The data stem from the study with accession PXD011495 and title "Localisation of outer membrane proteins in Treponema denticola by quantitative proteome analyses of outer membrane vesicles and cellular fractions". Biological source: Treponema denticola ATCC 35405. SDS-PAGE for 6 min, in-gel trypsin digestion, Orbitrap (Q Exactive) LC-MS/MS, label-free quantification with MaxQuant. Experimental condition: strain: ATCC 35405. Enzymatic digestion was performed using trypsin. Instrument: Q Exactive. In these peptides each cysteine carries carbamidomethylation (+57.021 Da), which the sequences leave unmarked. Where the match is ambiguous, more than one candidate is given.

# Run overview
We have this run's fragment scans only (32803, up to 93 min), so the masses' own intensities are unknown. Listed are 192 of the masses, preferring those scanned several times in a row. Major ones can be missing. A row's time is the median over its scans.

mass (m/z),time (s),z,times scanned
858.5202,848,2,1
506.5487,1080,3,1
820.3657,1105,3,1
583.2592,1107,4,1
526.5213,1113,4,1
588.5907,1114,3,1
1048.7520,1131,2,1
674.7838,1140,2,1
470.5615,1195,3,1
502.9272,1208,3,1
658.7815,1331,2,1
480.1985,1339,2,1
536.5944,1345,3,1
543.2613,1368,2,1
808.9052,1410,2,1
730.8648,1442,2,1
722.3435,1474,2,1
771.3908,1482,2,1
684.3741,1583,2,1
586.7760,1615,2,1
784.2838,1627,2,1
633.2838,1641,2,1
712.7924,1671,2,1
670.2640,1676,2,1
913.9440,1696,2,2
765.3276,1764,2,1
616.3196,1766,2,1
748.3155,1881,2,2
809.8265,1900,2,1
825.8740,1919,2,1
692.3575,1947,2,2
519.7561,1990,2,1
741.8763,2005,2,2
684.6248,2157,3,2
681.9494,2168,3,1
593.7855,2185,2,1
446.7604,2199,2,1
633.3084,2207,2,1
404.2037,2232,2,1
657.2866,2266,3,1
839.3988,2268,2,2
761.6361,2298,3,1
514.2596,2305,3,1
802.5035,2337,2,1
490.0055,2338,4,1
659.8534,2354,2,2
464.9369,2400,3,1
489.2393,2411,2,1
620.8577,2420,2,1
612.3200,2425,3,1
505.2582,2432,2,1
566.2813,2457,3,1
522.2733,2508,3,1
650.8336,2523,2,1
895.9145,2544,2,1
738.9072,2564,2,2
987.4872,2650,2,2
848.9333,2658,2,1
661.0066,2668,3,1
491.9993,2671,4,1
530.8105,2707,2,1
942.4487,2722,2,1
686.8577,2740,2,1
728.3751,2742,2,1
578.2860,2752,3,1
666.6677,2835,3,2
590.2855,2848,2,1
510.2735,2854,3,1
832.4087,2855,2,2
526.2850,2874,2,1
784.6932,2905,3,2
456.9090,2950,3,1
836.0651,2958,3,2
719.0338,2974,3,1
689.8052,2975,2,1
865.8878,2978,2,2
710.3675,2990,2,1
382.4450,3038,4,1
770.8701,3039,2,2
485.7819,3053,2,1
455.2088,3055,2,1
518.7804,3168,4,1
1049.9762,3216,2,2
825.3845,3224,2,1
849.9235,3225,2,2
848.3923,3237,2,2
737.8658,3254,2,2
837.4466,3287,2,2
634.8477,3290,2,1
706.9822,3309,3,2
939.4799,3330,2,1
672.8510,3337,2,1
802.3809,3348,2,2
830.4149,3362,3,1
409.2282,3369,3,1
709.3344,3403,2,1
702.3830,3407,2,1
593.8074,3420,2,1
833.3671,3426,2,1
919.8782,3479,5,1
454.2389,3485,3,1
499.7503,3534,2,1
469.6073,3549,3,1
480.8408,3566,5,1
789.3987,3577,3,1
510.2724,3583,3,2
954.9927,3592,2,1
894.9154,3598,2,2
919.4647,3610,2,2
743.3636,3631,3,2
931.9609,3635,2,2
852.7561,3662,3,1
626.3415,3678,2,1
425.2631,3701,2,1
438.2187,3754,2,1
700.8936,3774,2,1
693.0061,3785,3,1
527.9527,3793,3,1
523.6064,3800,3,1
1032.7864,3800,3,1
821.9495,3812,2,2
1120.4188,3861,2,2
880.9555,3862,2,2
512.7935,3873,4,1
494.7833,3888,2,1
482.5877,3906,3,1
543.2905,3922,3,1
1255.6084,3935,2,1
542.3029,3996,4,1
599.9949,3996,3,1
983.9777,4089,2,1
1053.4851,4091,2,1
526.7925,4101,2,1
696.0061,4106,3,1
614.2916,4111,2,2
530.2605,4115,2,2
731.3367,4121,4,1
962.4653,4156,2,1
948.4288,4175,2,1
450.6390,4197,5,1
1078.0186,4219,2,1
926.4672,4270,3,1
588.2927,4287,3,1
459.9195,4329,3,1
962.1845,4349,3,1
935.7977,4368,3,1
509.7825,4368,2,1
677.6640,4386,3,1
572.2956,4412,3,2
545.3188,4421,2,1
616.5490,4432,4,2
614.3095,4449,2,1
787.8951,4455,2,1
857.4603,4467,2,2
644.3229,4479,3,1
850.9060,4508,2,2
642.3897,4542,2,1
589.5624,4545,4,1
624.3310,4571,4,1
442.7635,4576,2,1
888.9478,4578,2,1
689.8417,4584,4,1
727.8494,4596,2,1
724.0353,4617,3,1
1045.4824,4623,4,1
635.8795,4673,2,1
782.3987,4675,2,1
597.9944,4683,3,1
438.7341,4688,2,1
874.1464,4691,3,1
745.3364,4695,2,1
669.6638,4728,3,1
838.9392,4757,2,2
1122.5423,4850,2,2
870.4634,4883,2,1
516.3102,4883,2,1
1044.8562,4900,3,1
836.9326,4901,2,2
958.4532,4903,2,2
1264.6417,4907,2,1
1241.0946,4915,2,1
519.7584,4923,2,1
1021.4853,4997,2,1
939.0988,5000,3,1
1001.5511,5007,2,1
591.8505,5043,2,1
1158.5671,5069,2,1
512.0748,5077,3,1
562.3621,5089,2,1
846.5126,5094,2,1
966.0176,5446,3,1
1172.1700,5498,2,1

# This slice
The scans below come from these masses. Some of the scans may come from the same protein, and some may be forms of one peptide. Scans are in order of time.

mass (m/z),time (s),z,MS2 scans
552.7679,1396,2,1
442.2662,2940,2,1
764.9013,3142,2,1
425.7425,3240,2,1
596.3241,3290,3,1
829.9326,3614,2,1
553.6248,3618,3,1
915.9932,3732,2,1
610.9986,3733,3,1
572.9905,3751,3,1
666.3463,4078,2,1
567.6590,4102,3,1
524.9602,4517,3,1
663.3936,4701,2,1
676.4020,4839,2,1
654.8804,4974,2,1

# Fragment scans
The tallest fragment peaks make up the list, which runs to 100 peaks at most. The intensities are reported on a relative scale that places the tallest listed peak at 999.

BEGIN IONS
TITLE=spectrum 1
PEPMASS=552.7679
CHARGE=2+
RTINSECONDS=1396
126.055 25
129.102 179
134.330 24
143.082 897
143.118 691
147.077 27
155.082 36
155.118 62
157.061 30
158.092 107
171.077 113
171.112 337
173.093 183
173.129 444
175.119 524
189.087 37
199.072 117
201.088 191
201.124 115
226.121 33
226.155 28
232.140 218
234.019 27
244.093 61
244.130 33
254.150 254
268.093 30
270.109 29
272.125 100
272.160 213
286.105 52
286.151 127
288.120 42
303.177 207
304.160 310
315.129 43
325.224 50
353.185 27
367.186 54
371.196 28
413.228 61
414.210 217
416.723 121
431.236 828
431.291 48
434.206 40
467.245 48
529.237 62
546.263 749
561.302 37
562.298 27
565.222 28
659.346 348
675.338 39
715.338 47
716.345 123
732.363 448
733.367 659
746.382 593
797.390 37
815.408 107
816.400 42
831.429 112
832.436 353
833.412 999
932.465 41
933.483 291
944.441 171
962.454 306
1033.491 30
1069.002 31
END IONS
Likeliest peptide: AAESSIDQAGR
Posterior probability: 99%
From: V-type ATP synthase subunit E (atpE, Q73MX5)
Peak assignments:
143.082  b2
158.092  y1-NH3
173.093  AE-CO internal
173.129  SI-CO internal
175.119  y1
201.088  AE internal
201.124  SI internal
232.140  y2
244.093  DQ internal
244.130  a3
270.109  AES-H2O internal
272.125  b3
286.151  y3-NH3
288.120  AES internal
303.177  y3
315.129  DQA internal
413.228  y4-H2O
414.210  y4-NH3
431.236  y4
529.237  y5-NH3
546.263  y5
659.346  y6
746.382  y7
815.408  y8-H2O
833.412  y8
944.441  y9-H2O
962.454  y9
1033.491  y10
Likely interfering peptide: GLTVGNKEER, charge 2, m/z 551.80; its peaks: b2 171.112, b3 272.160, y2 304.160, y4 561.302, y5 675.338, y6 732.363, y7 831.429

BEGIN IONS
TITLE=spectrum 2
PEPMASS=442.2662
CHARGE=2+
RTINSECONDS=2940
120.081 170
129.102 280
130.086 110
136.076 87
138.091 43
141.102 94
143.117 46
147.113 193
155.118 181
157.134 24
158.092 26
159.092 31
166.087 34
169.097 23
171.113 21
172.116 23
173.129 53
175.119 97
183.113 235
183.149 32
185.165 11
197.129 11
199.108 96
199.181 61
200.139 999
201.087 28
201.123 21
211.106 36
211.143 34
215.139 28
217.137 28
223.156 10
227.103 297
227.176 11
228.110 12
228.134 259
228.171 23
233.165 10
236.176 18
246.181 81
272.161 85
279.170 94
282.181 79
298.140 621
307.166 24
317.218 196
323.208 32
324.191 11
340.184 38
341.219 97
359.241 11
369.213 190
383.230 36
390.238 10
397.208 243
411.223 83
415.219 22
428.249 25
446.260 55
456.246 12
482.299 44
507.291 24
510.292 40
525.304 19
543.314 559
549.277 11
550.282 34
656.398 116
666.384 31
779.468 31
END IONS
Likeliest peptide: NLIPEAVK
Posterior probability: 99%
From: V-type ATP synthase subunit E (atpE, Q73MX5)
Peak assignments:
129.102  y1-H2O
130.086  y1-NH3
143.117  AV-CO internal
147.113  y1
171.113  AV internal
183.149  IP-CO internal
199.108  PE-CO internal
199.181  LI-CO internal
200.139  a2
201.087  EA internal
211.106  b2-NH3
211.143  IP internal
227.103  PE internal
227.176  LI internal
228.134  b2
228.171  y2-H2O
246.181  y2
272.161  y5²⁺
298.140  PEA internal
317.218  y3
323.208  b3-H2O
324.191  b3-NH3
340.184  IPE internal
341.219  b3
397.208  PEAV internal
411.223  IPEA internal
428.249  y4-H2O
446.260  y4
525.304  y5-H2O
543.314  y5
550.282  b5-NH3
656.398  y6

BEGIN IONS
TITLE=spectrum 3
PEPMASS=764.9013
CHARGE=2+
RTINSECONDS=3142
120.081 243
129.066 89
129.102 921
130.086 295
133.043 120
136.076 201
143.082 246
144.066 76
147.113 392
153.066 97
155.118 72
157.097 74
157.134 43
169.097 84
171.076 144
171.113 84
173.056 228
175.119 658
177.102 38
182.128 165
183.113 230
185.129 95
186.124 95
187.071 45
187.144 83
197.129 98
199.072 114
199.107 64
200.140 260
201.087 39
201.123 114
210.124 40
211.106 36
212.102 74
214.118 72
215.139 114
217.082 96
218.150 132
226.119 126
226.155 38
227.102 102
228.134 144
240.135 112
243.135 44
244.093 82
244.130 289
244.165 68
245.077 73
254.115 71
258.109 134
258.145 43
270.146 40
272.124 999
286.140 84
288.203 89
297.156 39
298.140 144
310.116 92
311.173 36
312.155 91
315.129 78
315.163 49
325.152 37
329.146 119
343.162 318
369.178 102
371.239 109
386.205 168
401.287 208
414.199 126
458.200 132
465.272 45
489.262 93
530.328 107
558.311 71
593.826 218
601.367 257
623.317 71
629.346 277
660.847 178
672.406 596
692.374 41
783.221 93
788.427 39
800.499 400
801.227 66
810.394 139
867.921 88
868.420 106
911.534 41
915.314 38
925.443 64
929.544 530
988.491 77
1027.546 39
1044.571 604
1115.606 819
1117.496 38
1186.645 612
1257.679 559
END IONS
Likeliest peptide: DGVAAADEKAAEIIR
Posterior probability: 99%
From: V-type ATP synthase subunit E (atpE, Q73MX5)
Peak assignments:
129.102  GV-CO internal
143.082  AA internal
157.097  GV internal
171.113  VA internal
173.056  b2
175.119  y1
187.071  AD internal
200.140  KA internal
201.087  AE internal
214.118  AAA internal
215.139  EI-CO internal
217.082  DE-CO internal
228.134  GVA internal
240.135  EK-H2O internal
243.135  EI internal
244.130  a3
245.077  DE internal
254.115  b3-H2O
258.109  AAD internal
258.145  EK internal
272.124  b3
288.203  y2
325.152  b4-H2O
329.146  AAAD internal
343.162  b4
386.205  a5
401.287  y3
414.199  b5
465.272  y8²⁺
530.328  y4
558.311  y10²⁺
593.826  y11²⁺
601.367  y5
629.346  y12²⁺
672.406  y6
800.499  y7
911.534  y8-H2O
929.544  y8
1027.546  y9-NH3
1044.571  y9
1115.606  y10
1186.645  y11
1257.679  y12

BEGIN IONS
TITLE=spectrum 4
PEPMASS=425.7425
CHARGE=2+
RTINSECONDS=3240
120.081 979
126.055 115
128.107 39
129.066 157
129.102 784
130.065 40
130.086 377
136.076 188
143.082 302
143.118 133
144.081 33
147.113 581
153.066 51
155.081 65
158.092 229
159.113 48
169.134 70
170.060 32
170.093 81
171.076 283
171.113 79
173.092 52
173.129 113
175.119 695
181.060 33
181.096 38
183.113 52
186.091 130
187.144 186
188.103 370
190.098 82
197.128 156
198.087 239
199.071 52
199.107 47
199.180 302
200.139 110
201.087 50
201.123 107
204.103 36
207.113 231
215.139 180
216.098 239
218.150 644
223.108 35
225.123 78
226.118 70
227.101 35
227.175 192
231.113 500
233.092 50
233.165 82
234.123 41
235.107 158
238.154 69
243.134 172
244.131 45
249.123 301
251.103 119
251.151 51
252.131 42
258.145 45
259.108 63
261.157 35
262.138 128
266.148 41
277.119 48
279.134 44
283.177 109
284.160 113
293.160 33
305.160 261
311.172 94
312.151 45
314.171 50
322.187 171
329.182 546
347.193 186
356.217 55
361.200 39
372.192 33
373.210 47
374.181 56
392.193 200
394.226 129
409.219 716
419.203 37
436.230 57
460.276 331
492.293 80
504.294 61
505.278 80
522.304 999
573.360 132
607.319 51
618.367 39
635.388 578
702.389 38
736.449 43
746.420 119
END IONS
Likeliest peptide: NTLISFR
Posterior probability: 99%
From: V-type ATP synthase subunit E (atpE, Q73MX5)
Peak assignments:
120.081  F immonium
158.092  y1-NH3
175.119  y1
188.103  a2
198.087  b2-H2O
199.071  b2-NH3
216.098  b2
305.160  y2-NH3
311.172  b3-H2O
312.151  b3-NH3
322.187  y2
329.182  b3
392.193  y3-NH3
409.219  y3
504.294  y4-H2O
505.278  y4-NH3
522.304  y4
618.367  y5-NH3
635.388  y5

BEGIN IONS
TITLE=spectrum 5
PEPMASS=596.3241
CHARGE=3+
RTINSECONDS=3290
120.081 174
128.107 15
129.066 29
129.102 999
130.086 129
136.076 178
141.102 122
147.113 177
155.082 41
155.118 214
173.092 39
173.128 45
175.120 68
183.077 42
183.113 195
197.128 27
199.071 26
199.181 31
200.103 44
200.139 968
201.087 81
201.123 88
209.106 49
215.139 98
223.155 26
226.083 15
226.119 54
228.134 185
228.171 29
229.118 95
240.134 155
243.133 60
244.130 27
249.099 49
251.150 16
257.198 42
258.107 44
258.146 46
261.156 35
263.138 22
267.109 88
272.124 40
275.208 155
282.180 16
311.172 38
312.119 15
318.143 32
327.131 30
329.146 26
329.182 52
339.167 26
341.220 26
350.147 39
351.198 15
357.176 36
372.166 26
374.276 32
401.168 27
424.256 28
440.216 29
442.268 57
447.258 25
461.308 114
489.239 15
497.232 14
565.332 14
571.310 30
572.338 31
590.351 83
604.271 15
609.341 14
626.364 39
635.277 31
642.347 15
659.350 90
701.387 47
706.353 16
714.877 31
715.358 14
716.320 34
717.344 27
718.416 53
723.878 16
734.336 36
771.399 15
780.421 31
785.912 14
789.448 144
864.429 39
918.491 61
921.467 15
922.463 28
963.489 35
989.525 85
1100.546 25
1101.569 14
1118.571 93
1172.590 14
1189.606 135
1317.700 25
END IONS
Likeliest peptide: NIIEKAEAEAQESVKK
Posterior probability: 99%
From: V-type ATP synthase subunit E (atpE, Q73MX5)
Peak assignments:
129.102  y1-H2O
130.086  y1-NH3
147.113  y1
200.139  a2
228.134  b2
257.198  y2-H2O
272.124  AEA internal
275.208  y2
311.172  EKA-H2O internal
329.146  EAQ internal
329.182  EKA internal
341.220  b3
351.198  y6-NH3²⁺
374.276  y3
401.168  AEAE internal
442.268  IEKA internal
461.308  y4
572.338  y5-H2O
590.351  y5
659.350  y12²⁺
701.387  y6-NH3
714.877  y13-H2O²⁺
715.358  y13-NH3²⁺
718.416  y6
723.878  y13²⁺
780.421  y14²⁺
789.448  y7
918.491  y8
989.525  y9
1118.571  y10
1172.590  y11-NH3
1189.606  y11
1317.700  y12

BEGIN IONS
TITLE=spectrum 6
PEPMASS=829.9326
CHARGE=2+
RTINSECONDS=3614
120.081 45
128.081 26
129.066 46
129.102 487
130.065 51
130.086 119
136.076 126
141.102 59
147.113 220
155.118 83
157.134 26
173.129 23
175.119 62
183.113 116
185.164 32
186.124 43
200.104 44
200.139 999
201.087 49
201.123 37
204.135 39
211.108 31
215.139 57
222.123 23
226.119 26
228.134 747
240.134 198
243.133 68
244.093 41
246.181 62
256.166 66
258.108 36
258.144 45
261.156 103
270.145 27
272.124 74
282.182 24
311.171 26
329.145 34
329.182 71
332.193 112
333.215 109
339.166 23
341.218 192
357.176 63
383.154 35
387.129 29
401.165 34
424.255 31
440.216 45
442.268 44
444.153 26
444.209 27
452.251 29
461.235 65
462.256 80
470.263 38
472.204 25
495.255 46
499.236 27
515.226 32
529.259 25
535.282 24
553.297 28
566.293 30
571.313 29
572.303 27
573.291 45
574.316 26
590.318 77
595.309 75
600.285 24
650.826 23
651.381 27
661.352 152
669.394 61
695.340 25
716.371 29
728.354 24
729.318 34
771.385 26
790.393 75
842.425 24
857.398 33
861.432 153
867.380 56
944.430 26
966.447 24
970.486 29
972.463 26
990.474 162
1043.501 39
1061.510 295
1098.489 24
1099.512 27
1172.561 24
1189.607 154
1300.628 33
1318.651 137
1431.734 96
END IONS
Compared with scan 5, this peptide measures about 128.10 Da lighter. Recurring here: scan 5's b2, b3 and y1. Moved by the same mass: scan 5's y3 to 246.181 (y2 here), y4 to 333.215 (y3 here), y5 to 462.256 (y4 here), y6 to 590.318 (y5 here), y7 to 661.352 (y6 here).
Likeliest peptide: NIIEKAEAEAQESVK
Posterior probability: 99%
From: V-type ATP synthase subunit E (atpE, Q73MX5)
Peak assignments:
129.102  y1-H2O
130.086  y1-NH3
147.113  y1
200.104  AQ internal
200.139  a2
201.087  AE internal
211.108  b2-NH3
215.139  IE-CO internal
228.134  b2
240.134  EK-H2O internal
243.133  IE internal
246.181  y2
258.108  QE internal
258.144  EK internal
272.124  AEA internal
311.171  EKA-H2O internal
329.145  EAQ internal
329.182  EKA internal
333.215  y3
341.218  b3
401.165  AEAE internal
442.268  a4
444.209  QESV internal
452.251  b4-H2O
462.256  y4
470.263  b4
535.282  b10²⁺
572.303  y5-H2O
573.291  y5-NH3
590.318  y5
595.309  y11²⁺
650.826  y12-H2O²⁺
651.381  b6-H2O
661.352  y6
669.394  b6
716.371  y13²⁺
790.393  y7
861.432  y8
972.463  y9-H2O
990.474  y9
1043.501  y10-H2O
1061.510  y10
1189.607  y11
1300.628  y12-H2O
1318.651  y12
1431.734  y13

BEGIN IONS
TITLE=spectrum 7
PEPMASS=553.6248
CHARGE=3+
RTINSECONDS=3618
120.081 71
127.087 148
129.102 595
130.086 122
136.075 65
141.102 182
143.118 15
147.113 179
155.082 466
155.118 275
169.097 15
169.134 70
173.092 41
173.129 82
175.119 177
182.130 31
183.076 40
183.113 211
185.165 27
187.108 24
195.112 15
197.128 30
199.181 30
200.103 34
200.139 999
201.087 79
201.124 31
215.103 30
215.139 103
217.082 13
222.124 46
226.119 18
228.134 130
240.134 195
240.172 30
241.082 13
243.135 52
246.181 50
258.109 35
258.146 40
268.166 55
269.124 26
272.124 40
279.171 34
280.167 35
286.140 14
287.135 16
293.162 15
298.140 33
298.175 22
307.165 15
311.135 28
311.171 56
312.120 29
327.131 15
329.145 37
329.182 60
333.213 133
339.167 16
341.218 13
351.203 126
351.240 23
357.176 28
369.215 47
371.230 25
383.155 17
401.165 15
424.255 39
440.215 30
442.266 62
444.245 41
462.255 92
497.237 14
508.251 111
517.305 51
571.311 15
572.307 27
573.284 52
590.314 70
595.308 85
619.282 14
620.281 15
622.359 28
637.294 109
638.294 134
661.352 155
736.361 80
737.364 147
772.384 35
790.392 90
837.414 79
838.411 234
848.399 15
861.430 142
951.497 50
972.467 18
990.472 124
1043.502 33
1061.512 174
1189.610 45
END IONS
Same neutral mass as scan 6, at another charge and at about the same time. The peaks in common include that scan's y5, y6, y7, y8, y9, y10, y11 and y11²⁺.
Likeliest peptide: NIIEKAEAEAQESVK
Posterior probability: 99%
From: V-type ATP synthase subunit E (atpE, Q73MX5)
Peak assignments:
129.102  y1-H2O
130.086  y1-NH3
147.113  y1
200.139  a2
228.134  b2
246.181  y2
272.124  AEA internal
311.135  EAQ-H2O internal
311.171  EKA-H2O internal
329.145  EAQ internal
329.182  EKA internal
333.213  y3
341.218  b3
371.230  IEK internal
401.165  AEAE internal
442.266  IEKA internal
444.245  y4-H2O
462.255  y4
572.307  y5-H2O
573.284  y5-NH3
590.314  y5
595.308  y11²⁺
661.352  y6
772.384  y7-H2O
790.392  y7
861.430  y8
972.467  y9-H2O
990.472  y9
1043.502  y10-H2O
1061.512  y10
1189.610  y11

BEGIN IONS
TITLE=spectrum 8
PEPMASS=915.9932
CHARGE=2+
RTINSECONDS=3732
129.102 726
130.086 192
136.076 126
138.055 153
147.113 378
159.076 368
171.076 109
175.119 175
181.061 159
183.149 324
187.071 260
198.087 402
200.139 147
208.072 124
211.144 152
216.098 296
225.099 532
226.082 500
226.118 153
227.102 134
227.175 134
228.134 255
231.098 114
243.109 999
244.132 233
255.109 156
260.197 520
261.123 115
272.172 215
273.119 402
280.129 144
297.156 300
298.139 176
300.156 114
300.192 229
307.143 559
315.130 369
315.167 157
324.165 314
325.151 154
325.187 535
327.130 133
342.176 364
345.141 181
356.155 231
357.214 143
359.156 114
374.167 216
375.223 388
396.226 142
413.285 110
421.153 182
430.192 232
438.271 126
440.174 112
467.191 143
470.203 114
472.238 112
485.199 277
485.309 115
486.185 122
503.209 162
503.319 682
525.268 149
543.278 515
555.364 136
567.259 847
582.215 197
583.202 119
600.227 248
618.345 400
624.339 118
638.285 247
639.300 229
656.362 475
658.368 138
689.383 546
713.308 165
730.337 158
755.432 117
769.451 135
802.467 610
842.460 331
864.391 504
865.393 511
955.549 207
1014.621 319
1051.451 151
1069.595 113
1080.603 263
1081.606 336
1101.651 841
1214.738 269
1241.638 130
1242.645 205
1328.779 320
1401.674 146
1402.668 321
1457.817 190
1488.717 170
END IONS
Likeliest peptide: TGNTENLSVILADKDLK
Posterior probability: 99%
From: V-type ATP synthase subunit E (atpE, Q73MX5)
Peak assignments:
129.102  y1-H2O
130.086  y1-NH3
147.113  y1
159.076  b2
255.109  b3-H2O
260.197  y2
273.119  b3
297.156  NLS-H2O internal
300.156  LAD internal
300.192  LSV internal
315.167  NLS internal
327.130  NTE-H2O internal
345.141  NTE internal
356.155  b4-H2O
357.214  y3-H2O
359.156  DKD internal
374.167  b4
375.223  y3
430.192  ADKD internal
472.238  DKDL internal
485.199  b5-H2O
485.309  y4-H2O
486.185  b5-NH3
503.209  b5
503.319  y4
600.227  b6-NH3
618.345  y5
689.383  y6
713.308  b7-NH3
730.337  b7
802.467  y7
1014.621  y9
1101.651  y10
1214.738  y11
1328.779  y12
1457.817  y13

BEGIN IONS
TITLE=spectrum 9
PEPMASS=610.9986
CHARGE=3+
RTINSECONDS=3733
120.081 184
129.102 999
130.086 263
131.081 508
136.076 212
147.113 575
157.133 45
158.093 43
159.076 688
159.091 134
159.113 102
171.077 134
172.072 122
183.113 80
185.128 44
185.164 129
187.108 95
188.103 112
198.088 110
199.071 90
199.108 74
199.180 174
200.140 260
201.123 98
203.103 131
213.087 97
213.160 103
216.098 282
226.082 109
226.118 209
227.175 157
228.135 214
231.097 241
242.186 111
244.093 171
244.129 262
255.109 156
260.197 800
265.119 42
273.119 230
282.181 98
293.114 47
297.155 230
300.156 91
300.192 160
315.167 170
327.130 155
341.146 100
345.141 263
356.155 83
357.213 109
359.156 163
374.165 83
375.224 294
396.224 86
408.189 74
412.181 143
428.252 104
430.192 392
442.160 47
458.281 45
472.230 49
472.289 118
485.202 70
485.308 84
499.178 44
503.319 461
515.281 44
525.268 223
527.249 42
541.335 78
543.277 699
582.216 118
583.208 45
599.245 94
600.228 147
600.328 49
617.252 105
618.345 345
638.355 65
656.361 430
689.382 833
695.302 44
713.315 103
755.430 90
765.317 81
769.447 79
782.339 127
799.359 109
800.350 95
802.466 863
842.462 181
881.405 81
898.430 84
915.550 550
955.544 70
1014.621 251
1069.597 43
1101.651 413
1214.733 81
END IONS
The same neutral mass as scan 8, at another charge and at about the same time. Recurring here: that scan's y3, y4, y5, y6, y7, y9, y10 and y11.
Likeliest peptide: TGNTENLSVILADKDLK
Posterior probability: 99%
From: V-type ATP synthase subunit E (atpE, Q73MX5)
Peak assignments:
129.102  y1-H2O
130.086  y1-NH3
131.081  a2
147.113  y1
157.133  LA-CO internal
159.076  b2
159.113  SV-CO internal
172.072  GN internal
183.113  LS-H2O internal
185.128  LA internal
185.164  VI-CO internal
187.108  SV internal
188.103  NT-CO internal
198.088  NT-H2O internal
199.180  IL-CO internal
200.140  NL-CO internal
201.123  LS internal
203.103  TE-CO internal
213.087  TE-H2O internal
213.160  VI internal
216.098  NT internal
226.082  EN-H2O internal
227.175  IL internal
228.135  NL internal
231.097  TE internal
242.186  y2-H2O
244.093  EN internal
244.129  DK internal
255.109  b3-H2O
260.197  y2
273.119  b3
282.181  LSV-H2O internal
297.155  NLS-H2O internal
300.156  LAD internal
300.192  LSV internal
315.167  NLS internal
327.130  NTE-H2O internal
345.141  NTE internal
356.155  b4-H2O
357.213  y3-H2O
359.156  DKD internal
374.165  b4
375.224  y3
428.252  LADK internal
430.192  ADKD internal
458.281  y8²⁺
485.202  b5-H2O
485.308  y4-H2O
503.319  y4
599.245  b6-H2O
600.228  b6-NH3
617.252  b6
618.345  y5
689.382  y6
713.315  b7-NH3
799.359  b8-H2O
802.466  y7
898.430  b9-H2O
915.550  y8
1014.621  y9
1101.651  y10
1214.733  y11

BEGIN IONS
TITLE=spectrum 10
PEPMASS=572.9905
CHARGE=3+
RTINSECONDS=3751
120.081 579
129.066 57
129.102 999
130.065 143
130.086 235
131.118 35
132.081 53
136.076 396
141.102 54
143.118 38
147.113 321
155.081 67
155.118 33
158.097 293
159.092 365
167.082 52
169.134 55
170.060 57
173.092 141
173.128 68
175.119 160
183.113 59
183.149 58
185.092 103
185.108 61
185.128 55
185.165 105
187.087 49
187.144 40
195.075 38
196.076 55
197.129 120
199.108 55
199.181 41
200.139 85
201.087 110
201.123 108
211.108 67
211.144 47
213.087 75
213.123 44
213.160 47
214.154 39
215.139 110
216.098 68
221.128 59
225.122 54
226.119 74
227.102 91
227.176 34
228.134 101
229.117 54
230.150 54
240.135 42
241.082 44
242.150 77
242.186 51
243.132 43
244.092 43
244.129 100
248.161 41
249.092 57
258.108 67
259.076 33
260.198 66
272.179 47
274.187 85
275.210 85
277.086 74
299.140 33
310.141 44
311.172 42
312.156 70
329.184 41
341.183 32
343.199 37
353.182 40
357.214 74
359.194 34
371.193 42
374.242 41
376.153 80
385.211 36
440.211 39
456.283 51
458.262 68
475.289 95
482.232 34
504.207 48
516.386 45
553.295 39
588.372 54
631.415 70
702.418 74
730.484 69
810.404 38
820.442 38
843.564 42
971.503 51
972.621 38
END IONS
Likeliest peptide: M(+15.99)EVQLQELVDKIKK
Posterior probability: 90%
From: V-type ATP synthase subunit E (atpE, Q73MX5)
Peak assignments:
129.102  y1-H2O
130.086  y1-NH3
147.113  y1
213.087  b2-CH4SO
249.092  a2
259.076  b2-H2O
275.210  y2
277.086  b2
312.156  b3-CH4SO
376.153  b3
440.211  b4-CH4SO
504.207  b4
516.386  y4
553.295  b5-CH4SO
631.415  y5
730.484  y6
810.404  b7-CH4SO
843.564  y7
972.621  y8

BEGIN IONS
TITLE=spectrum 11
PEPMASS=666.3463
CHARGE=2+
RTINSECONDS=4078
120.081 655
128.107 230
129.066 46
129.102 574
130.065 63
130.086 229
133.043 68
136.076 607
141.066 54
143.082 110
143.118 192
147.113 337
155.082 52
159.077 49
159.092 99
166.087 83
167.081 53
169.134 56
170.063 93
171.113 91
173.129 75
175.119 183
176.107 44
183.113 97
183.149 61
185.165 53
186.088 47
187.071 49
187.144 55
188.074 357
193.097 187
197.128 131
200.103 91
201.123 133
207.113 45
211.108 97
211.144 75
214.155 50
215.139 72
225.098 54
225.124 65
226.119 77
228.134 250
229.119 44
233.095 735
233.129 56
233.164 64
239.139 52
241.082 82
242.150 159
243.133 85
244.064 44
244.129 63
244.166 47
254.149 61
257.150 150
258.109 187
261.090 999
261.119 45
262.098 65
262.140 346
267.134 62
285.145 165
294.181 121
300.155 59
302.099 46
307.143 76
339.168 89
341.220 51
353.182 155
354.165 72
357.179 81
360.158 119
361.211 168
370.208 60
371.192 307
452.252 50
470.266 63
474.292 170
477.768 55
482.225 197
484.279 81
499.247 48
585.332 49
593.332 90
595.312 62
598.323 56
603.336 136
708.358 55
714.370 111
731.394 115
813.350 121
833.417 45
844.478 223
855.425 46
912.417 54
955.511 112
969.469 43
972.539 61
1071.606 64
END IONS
Likeliest peptide: MEVQLQELVDK
Posterior probability: 99%
From: V-type ATP synthase subunit E (atpE, Q73MX5)
Peak assignments:
129.102  y1-H2O
130.086  y1-NH3
147.113  y1
233.095  a2
244.129  y2-H2O
261.090  b2
262.140  y2
339.168  EVQ-H2O internal
341.220  VQL internal
353.182  LQE-H2O internal
357.179  EVQ internal
360.158  b3
361.211  y3
370.208  QLQ internal
371.192  LQE internal
474.292  y4
477.768  y8-H2O²⁺
484.279  LQEL internal
603.336  y5
714.370  y6-NH3
731.394  y6
844.478  y7
955.511  y8-NH3
972.539  y8
1071.606  y9

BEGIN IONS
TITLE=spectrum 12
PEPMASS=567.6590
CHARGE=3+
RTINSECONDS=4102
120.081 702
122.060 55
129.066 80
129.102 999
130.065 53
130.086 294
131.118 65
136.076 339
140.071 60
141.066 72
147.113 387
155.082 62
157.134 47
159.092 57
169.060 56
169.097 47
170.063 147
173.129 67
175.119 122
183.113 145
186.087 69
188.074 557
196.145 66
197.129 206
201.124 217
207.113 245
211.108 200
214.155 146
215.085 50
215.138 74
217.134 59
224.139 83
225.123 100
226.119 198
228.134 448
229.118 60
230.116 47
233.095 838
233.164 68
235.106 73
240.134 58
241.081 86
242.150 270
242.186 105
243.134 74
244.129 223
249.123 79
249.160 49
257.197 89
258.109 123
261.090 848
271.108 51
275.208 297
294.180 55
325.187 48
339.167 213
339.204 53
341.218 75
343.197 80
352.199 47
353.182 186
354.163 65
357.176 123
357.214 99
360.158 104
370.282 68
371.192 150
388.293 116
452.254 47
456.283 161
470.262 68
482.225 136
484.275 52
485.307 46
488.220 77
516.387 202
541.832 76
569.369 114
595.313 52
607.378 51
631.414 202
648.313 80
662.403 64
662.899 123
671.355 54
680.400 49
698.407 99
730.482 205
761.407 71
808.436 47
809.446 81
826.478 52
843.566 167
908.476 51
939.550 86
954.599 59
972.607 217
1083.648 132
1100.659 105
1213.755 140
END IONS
Relative to scan 10, this peptide measures about 15.99 Da lighter. Shared peaks include that scan's y1, y2, y4, y5, y6, y7 and y8. Moved by the same mass: scan 10's b2 to 261.090, b3 to 360.158, b4 to 488.220.
Likeliest peptide: MEVQLQELVDKIKK
Posterior probability: 99%
From: V-type ATP synthase subunit E (atpE, Q73MX5)
Peak assignments:
129.102  y1-H2O
130.086  y1-NH3
147.113  y1
233.095  a2
257.197  y2-H2O
261.090  b2
275.208  y2
339.167  EVQ-H2O internal
341.218  VQL internal
343.197  VDK internal
353.182  LQE-H2O internal
357.176  EVQ internal
357.214  DKI internal
360.158  b3
370.282  y3-H2O
371.192  LQE internal
388.293  y3
456.283  LVDK internal
470.262  EVQL internal
484.275  LQEL internal
485.307  DKIK internal
488.220  b4
516.387  y4
541.832  y9-H2O²⁺
607.378  y10²⁺
631.414  y5
662.403  y11-H2O²⁺
662.899  y11-NH3²⁺
730.482  y6
843.566  y7
954.599  y8-H2O
972.607  y8
1083.648  y9-NH3
1100.659  y9
1213.755  y10

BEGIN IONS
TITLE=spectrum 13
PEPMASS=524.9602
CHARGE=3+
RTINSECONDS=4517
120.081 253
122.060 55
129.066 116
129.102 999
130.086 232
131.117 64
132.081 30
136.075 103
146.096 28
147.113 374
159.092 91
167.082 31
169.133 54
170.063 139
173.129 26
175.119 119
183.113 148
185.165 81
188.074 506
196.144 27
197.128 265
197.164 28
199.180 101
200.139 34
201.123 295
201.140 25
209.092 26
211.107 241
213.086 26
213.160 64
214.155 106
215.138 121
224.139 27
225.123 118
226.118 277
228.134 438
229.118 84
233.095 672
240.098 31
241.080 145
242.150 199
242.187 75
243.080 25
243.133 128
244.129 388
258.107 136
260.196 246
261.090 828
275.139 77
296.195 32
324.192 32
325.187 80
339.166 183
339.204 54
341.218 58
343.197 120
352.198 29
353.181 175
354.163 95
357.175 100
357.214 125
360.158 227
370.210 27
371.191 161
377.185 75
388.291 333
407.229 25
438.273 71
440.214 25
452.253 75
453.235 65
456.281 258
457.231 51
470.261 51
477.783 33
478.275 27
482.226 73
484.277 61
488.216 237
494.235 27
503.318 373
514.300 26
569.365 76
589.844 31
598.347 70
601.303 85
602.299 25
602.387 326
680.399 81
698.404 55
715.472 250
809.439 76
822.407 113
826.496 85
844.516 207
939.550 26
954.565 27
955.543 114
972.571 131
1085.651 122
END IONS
Compared with scan 12, the neutral mass is about 128.10 Da lighter. Recurring here: scan 12's b2, b3, b4 and y1. Moved by the same mass: scan 12's y3 to 260.196 (y2 here), y4 to 388.291 (y3 here), y5 to 503.318 (y4 here), y6 to 602.387 (y5 here), y7 to 715.472 (y6 here).
Likeliest peptide: MEVQLQELVDKIK
Posterior probability: 99%
From: V-type ATP synthase subunit E (atpE, Q73MX5)
Peak assignments:
129.102  y1-H2O
130.086  y1-NH3
147.113  y1
233.095  a2
242.187  y2-H2O
243.080  b2-H2O
260.196  y2
261.090  b2
339.166  EVQ-H2O internal
341.218  VQL internal
343.197  VDK internal
353.181  LQE-H2O internal
357.175  EVQ internal
357.214  DKI internal
360.158  b3
370.210  QLQ internal
371.191  LQE internal
388.291  y3
456.281  LVDK internal
457.231  ELVD internal
470.261  EVQL internal
477.783  y8-H2O²⁺
478.275  y8-NH3²⁺
484.277  LQEL internal
488.216  b4
503.318  y4
601.303  b5
602.387  y5
715.472  y6
826.496  y7-H2O
844.516  y7
954.565  y8-H2O
955.543  y8-NH3
972.571  y8
1085.651  y9

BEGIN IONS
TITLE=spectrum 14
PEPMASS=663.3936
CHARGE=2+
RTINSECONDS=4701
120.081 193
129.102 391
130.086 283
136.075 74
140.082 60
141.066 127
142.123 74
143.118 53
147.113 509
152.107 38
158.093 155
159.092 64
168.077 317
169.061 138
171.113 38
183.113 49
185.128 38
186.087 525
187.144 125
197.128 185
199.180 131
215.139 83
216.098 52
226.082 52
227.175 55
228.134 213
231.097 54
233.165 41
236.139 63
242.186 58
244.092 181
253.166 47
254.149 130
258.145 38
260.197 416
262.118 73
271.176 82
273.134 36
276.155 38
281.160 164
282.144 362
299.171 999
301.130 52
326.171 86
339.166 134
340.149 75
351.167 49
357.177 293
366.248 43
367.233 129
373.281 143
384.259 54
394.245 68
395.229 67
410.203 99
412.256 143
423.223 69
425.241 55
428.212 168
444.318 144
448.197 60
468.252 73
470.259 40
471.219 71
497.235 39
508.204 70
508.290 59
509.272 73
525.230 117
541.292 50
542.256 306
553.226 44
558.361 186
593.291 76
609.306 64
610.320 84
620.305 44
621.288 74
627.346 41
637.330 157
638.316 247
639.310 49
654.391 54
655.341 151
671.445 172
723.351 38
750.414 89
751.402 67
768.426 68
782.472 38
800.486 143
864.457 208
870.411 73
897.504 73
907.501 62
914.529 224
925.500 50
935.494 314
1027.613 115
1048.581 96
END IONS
Likeliest peptide: QGLLNELNAIIK
Posterior probability: 99%
From: V-type ATP synthase subunit E (atpE, Q73MX5)
Peak assignments:
129.102  y1-H2O
130.086  y1-NH3
143.118  GL-CO internal
147.113  y1
158.093  a2
168.077  b2-H2O
169.061  b2-NH3
171.113  GL internal
185.128  AI internal
186.087  b2
199.180  LL-CO internal
216.098  NE-CO internal
226.082  NE-H2O internal
227.175  LL internal
228.134  LN internal
242.186  y2-H2O
244.092  NE internal
260.197  y2
271.176  a3
281.160  b3-H2O
282.144  b3-NH3
299.171  b3
339.166  LNE-H2O internal
357.177  LNE internal
373.281  y3
384.259  a4
394.245  b4-H2O
395.229  b4-NH3
412.256  b4
428.212  ELNA internal
444.318  y4
470.259  LLNE internal
471.219  NELN internal
508.290  b5-H2O
509.272  b5-NH3
558.361  y5
627.346  a6
637.330  b6-H2O
638.316  b6-NH3
654.391  p-H2O²⁺
655.341  b6
671.445  y6
750.414  b7-H2O
751.402  b7-NH3
768.426  b7
782.472  y7-H2O
800.486  y7
864.457  b8-H2O
897.504  y8-NH3
914.529  y8
935.494  b9-H2O
1027.613  y9
1048.581  b10-H2O

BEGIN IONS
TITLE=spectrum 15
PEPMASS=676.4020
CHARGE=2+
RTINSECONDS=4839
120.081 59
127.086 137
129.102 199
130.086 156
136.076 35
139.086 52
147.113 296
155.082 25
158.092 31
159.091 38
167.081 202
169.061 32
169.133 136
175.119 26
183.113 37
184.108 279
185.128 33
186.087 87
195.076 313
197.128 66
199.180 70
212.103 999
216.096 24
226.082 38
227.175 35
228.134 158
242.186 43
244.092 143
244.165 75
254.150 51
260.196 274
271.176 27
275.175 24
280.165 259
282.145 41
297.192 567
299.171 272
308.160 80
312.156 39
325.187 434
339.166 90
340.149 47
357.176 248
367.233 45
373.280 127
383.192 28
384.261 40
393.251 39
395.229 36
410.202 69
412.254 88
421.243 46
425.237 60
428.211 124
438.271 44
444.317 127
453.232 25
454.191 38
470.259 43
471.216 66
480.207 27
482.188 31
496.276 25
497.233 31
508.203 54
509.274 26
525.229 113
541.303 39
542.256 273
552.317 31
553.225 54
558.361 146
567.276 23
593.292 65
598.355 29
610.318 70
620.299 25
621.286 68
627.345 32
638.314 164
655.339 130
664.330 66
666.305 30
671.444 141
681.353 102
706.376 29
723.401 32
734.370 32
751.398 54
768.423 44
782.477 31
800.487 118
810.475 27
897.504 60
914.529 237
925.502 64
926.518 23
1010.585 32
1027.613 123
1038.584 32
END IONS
Compared with scan 14, the neutral mass is about 26.02 Da heavier. Shared peaks include that scan's y2, y3, y4, y5, y6, y7, y8 and y9. Shifted by that mass: that scan's b2 to 212.103, b3 to 325.187, b4 to 438.271, b6 to 681.353.
Likeliest peptide: (+26.02)-QGLLNELNAIIK
Posterior probability: 90%
From: V-type ATP synthase subunit E (atpE, Q73MX5)
Peak assignments:
127.086  a1
129.102  y1-H2O
130.086  y1-NH3
147.113  y1
155.082  b1
158.092  NA-CO internal
184.108  a2
185.128  AI internal
186.087  NA internal
195.076  b2-NH3
199.180  LL-CO internal
212.103  b2
216.096  NE-CO internal
226.082  NE-H2O internal
227.175  LL internal
228.134  LN internal
242.186  y2-H2O
244.092  NE internal
260.196  y2
297.192  a3
299.171  LNA internal
308.160  b3-NH3
325.187  b3
339.166  LNE-H2O internal
357.176  LNE internal
373.280  y3
412.254  LNAI internal
421.243  b4-NH3
428.211  ELNA internal
438.271  b4
444.317  y4
470.259  LLNE internal
471.216  NELN internal
552.317  b5
558.361  y5
664.330  b6-NH3
671.444  y6
681.353  b6
782.477  y7-H2O
800.487  y7
897.504  y8-NH3
914.529  y8
1010.585  y9-NH3
1027.613  y9

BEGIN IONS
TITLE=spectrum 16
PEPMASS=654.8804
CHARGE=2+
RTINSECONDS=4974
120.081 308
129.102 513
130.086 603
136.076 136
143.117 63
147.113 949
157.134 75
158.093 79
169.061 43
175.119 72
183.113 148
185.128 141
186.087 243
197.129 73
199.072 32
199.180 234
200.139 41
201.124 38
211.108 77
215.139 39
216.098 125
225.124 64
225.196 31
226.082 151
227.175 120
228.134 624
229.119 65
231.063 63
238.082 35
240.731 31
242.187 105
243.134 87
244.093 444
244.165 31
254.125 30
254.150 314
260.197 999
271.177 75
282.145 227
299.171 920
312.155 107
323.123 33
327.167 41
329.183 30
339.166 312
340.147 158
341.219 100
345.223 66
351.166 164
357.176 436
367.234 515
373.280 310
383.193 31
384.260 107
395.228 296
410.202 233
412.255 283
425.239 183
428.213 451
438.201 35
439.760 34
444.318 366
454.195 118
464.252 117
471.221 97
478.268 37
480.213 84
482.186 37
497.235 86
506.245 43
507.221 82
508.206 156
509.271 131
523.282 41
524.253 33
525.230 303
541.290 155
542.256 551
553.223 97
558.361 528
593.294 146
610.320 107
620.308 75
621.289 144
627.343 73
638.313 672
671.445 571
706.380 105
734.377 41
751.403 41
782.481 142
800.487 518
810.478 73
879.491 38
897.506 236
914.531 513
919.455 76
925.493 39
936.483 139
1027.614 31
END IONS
Compared with scan 14, the neutral mass is about 17.03 Da lighter. Shared peaks include that scan's y2, y3, y4, y5, y6, y7, y8 and y9. Moved by the same mass: that scan's b2 to 169.061, b3 to 282.145, b4 to 395.228, b6 to 638.313, b7 to 751.403.
Likeliest peptide: (-17.03)-QGLLNELNAIIK
Posterior probability: 99%
From: V-type ATP synthase subunit E (atpE, Q73MX5)
Peak assignments:
129.102  y1-H2O
130.086  y1-NH3
147.113  y1
157.134  AI-CO internal
158.093  NA-CO internal
169.061  b2
185.128  AI internal
186.087  NA internal
199.180  LL-CO internal
200.139  LN-CO internal
215.139  EL-CO internal
216.098  NE-CO internal
225.124  EL-H2O internal
226.082  NE-H2O internal
227.175  LL internal
228.134  LN internal
242.187  y2-H2O
243.134  EL internal
244.093  NE internal
254.150  a3
260.197  y2
282.145  b3
299.171  LNA internal
339.166  LNE-H2O internal
341.219  LLN internal
357.176  LNE internal
367.234  a4
373.280  y3
395.228  b4
412.255  LNAI internal
428.213  ELNA internal
444.318  y4
471.221  NELN internal
509.271  b5
558.361  y5
610.320  a6
620.308  b6-H2O
621.289  b6-NH3
638.313  b6
671.445  y6
734.377  b7-NH3
751.403  b7
782.481  y7-H2O
800.487  y7
897.506  y8-NH3
914.531  y8
919.455  b9-NH3
936.483  b9
1027.614  y9

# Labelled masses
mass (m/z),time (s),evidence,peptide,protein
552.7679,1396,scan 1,AAESSIDQAGR,atpE
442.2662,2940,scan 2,NLIPEAVK,atpE
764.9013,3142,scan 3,DGVAAADEKAAEIIR,atpE
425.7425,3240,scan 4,NTLISFR,atpE
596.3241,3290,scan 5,NIIEKAEAEAQESVKK,atpE
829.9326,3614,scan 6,NIIEKAEAEAQESVK,atpE
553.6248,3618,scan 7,NIIEKAEAEAQESVK,atpE
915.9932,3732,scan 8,TGNTENLSVILADKDLK,atpE
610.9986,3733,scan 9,TGNTENLSVILADKDLK,atpE
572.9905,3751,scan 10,M(+15.99)EVQLQELVDKIKK,atpE
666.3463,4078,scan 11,MEVQLQELVDK,atpE
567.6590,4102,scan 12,MEVQLQELVDKIKK,atpE
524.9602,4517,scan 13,MEVQLQELVDKIK,atpE
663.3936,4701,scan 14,QGLLNELNAIIK,atpE
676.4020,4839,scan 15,(+26.02)-QGLLNELNAIIK,atpE
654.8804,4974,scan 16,(-17.03)-QGLLNELNAIIK,atpE

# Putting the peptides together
- Scans 1, 2, 3, 4, 5, 6, 7, 8, 9, 10, 11, 12, 13, 14, 15 and 16: 11 peptides of V-type ATP synthase subunit E (atpE, Q73MX5). These scans cover residues 1-29, 37-52, 63-92, 106-113 and 118-134 of its 205 residues.